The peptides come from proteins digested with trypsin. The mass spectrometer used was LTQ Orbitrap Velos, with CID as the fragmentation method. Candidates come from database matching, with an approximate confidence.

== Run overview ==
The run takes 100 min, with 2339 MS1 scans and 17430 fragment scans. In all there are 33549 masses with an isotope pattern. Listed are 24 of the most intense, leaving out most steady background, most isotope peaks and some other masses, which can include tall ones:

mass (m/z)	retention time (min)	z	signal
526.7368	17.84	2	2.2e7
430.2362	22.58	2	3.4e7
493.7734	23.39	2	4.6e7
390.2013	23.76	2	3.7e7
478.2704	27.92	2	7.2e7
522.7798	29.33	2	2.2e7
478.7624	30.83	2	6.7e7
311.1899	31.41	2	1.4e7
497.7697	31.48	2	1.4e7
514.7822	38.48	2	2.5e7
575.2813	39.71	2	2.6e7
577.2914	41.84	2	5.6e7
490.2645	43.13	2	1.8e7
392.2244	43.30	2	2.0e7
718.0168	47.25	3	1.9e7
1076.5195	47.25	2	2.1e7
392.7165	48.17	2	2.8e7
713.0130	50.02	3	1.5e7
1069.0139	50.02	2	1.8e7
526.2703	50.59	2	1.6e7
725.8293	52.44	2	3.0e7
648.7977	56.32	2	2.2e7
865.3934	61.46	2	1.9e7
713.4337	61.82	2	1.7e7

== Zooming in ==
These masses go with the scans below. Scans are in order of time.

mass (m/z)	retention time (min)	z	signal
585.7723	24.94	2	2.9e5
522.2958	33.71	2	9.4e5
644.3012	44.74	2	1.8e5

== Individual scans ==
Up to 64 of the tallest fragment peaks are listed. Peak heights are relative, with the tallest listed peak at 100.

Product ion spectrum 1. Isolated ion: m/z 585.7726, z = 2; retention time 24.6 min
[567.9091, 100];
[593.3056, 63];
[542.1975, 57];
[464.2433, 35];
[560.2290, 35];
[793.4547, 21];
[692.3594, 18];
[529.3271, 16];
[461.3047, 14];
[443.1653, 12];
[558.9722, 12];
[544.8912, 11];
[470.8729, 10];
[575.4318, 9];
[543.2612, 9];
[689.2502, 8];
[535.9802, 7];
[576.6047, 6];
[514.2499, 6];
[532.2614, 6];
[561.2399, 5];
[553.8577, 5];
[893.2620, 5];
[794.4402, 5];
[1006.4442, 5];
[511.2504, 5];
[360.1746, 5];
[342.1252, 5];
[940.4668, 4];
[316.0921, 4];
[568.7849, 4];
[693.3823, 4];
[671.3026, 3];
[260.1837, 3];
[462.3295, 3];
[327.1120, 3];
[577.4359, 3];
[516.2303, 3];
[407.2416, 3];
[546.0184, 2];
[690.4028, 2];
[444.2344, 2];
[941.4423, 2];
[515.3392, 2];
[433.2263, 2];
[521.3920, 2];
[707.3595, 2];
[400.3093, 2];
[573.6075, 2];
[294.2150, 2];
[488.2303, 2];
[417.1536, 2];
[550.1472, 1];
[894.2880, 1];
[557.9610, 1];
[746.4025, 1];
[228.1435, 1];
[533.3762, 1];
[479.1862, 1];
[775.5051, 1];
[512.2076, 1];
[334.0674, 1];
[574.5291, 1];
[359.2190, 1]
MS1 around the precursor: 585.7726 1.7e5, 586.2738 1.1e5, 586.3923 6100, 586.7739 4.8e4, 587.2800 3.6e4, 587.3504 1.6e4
Annotated peaks: 407.2416 [y3] | 464.2433 [y4] | 593.3056 [y5] | 692.3594 [y6] | 793.4547 [y7] | 940.4668 [y8] | 479.1862 [b4] | 514.2499 [b5-CH4SO] | 560.2290 [b5-H2O] | 1006.4442 [b9-H2O] | 561.2399 [b5-H2O isotope]
Candidate: ETM[+15.9949]TVEGM[+15.9949]IK, probability 99%

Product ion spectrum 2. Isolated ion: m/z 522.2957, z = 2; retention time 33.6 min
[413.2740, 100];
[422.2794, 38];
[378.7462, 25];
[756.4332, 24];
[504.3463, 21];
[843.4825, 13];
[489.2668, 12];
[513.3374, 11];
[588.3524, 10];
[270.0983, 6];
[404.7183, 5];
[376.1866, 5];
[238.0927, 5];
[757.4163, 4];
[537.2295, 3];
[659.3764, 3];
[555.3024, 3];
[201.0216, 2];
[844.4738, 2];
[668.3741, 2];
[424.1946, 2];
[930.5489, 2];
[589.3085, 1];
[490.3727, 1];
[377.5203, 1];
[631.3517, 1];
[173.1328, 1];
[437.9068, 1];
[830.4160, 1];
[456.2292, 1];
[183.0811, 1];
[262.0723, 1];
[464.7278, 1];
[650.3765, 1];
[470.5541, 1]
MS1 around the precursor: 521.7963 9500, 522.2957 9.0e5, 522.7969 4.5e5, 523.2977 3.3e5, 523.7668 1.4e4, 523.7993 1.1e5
Annotated peaks: 376.1866 [y3] | 489.2668 [y4] | 588.3524 [y5] | 659.3764 [y6] | 756.4332 [y7] | 843.4825 [y8] | 456.2292 [b5] | 555.3024 [b6] | 668.3741 [b7] | 650.3765 [b7-H2O] | 173.1328 [a2] | 844.4738 [y8 isotope]
Candidate: LSSPAVLNSR, probability 99%

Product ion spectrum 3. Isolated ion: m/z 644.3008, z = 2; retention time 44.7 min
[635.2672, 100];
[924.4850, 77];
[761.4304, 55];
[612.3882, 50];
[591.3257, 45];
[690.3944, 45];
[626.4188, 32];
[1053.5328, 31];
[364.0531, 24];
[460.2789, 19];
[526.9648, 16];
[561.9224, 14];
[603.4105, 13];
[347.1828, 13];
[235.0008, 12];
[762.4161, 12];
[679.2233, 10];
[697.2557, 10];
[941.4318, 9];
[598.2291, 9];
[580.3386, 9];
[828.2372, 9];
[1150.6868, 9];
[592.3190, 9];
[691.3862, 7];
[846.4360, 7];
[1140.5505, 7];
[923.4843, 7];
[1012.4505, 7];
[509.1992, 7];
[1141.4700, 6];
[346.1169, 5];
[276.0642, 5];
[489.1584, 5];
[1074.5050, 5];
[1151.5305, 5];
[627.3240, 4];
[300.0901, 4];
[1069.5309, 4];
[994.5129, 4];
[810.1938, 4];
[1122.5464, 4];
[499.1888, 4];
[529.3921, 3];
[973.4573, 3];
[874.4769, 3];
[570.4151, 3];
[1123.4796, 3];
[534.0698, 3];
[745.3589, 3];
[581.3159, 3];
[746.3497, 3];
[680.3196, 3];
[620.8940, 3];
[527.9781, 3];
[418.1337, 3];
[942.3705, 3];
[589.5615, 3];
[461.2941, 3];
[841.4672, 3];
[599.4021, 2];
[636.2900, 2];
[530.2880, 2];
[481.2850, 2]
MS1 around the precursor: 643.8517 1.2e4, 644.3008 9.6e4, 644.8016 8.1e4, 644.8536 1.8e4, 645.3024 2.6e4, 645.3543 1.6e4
Annotated peaks: 347.1828 [y3] | 460.2789 [y4] | 591.3257 [y5] | 690.3944 [y6] | 761.4304 [y7] | 924.4850 [y8] | 1053.5328 [y9] | 1140.5505 [y10] | 598.2291 [b5] | 941.4318 [b8] | 1012.4505 [b9] | 1141.4700 [b10] | 1122.5464 [y10-H2O] | 346.1169 [b3-H2O] | 1123.4796 [b10-H2O] | 592.3190 [y5 isotope] | 691.3862 [y6 isotope]
Candidate: M[+15.9949]SEYAVMLAEK, probability 99%

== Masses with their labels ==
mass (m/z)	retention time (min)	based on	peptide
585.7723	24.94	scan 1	ETM[+15.9949]TVEGM[+15.9949]IK
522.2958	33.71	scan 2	LSSPAVLNSR
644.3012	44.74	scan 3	M[+15.9949]SEYAVMLAEK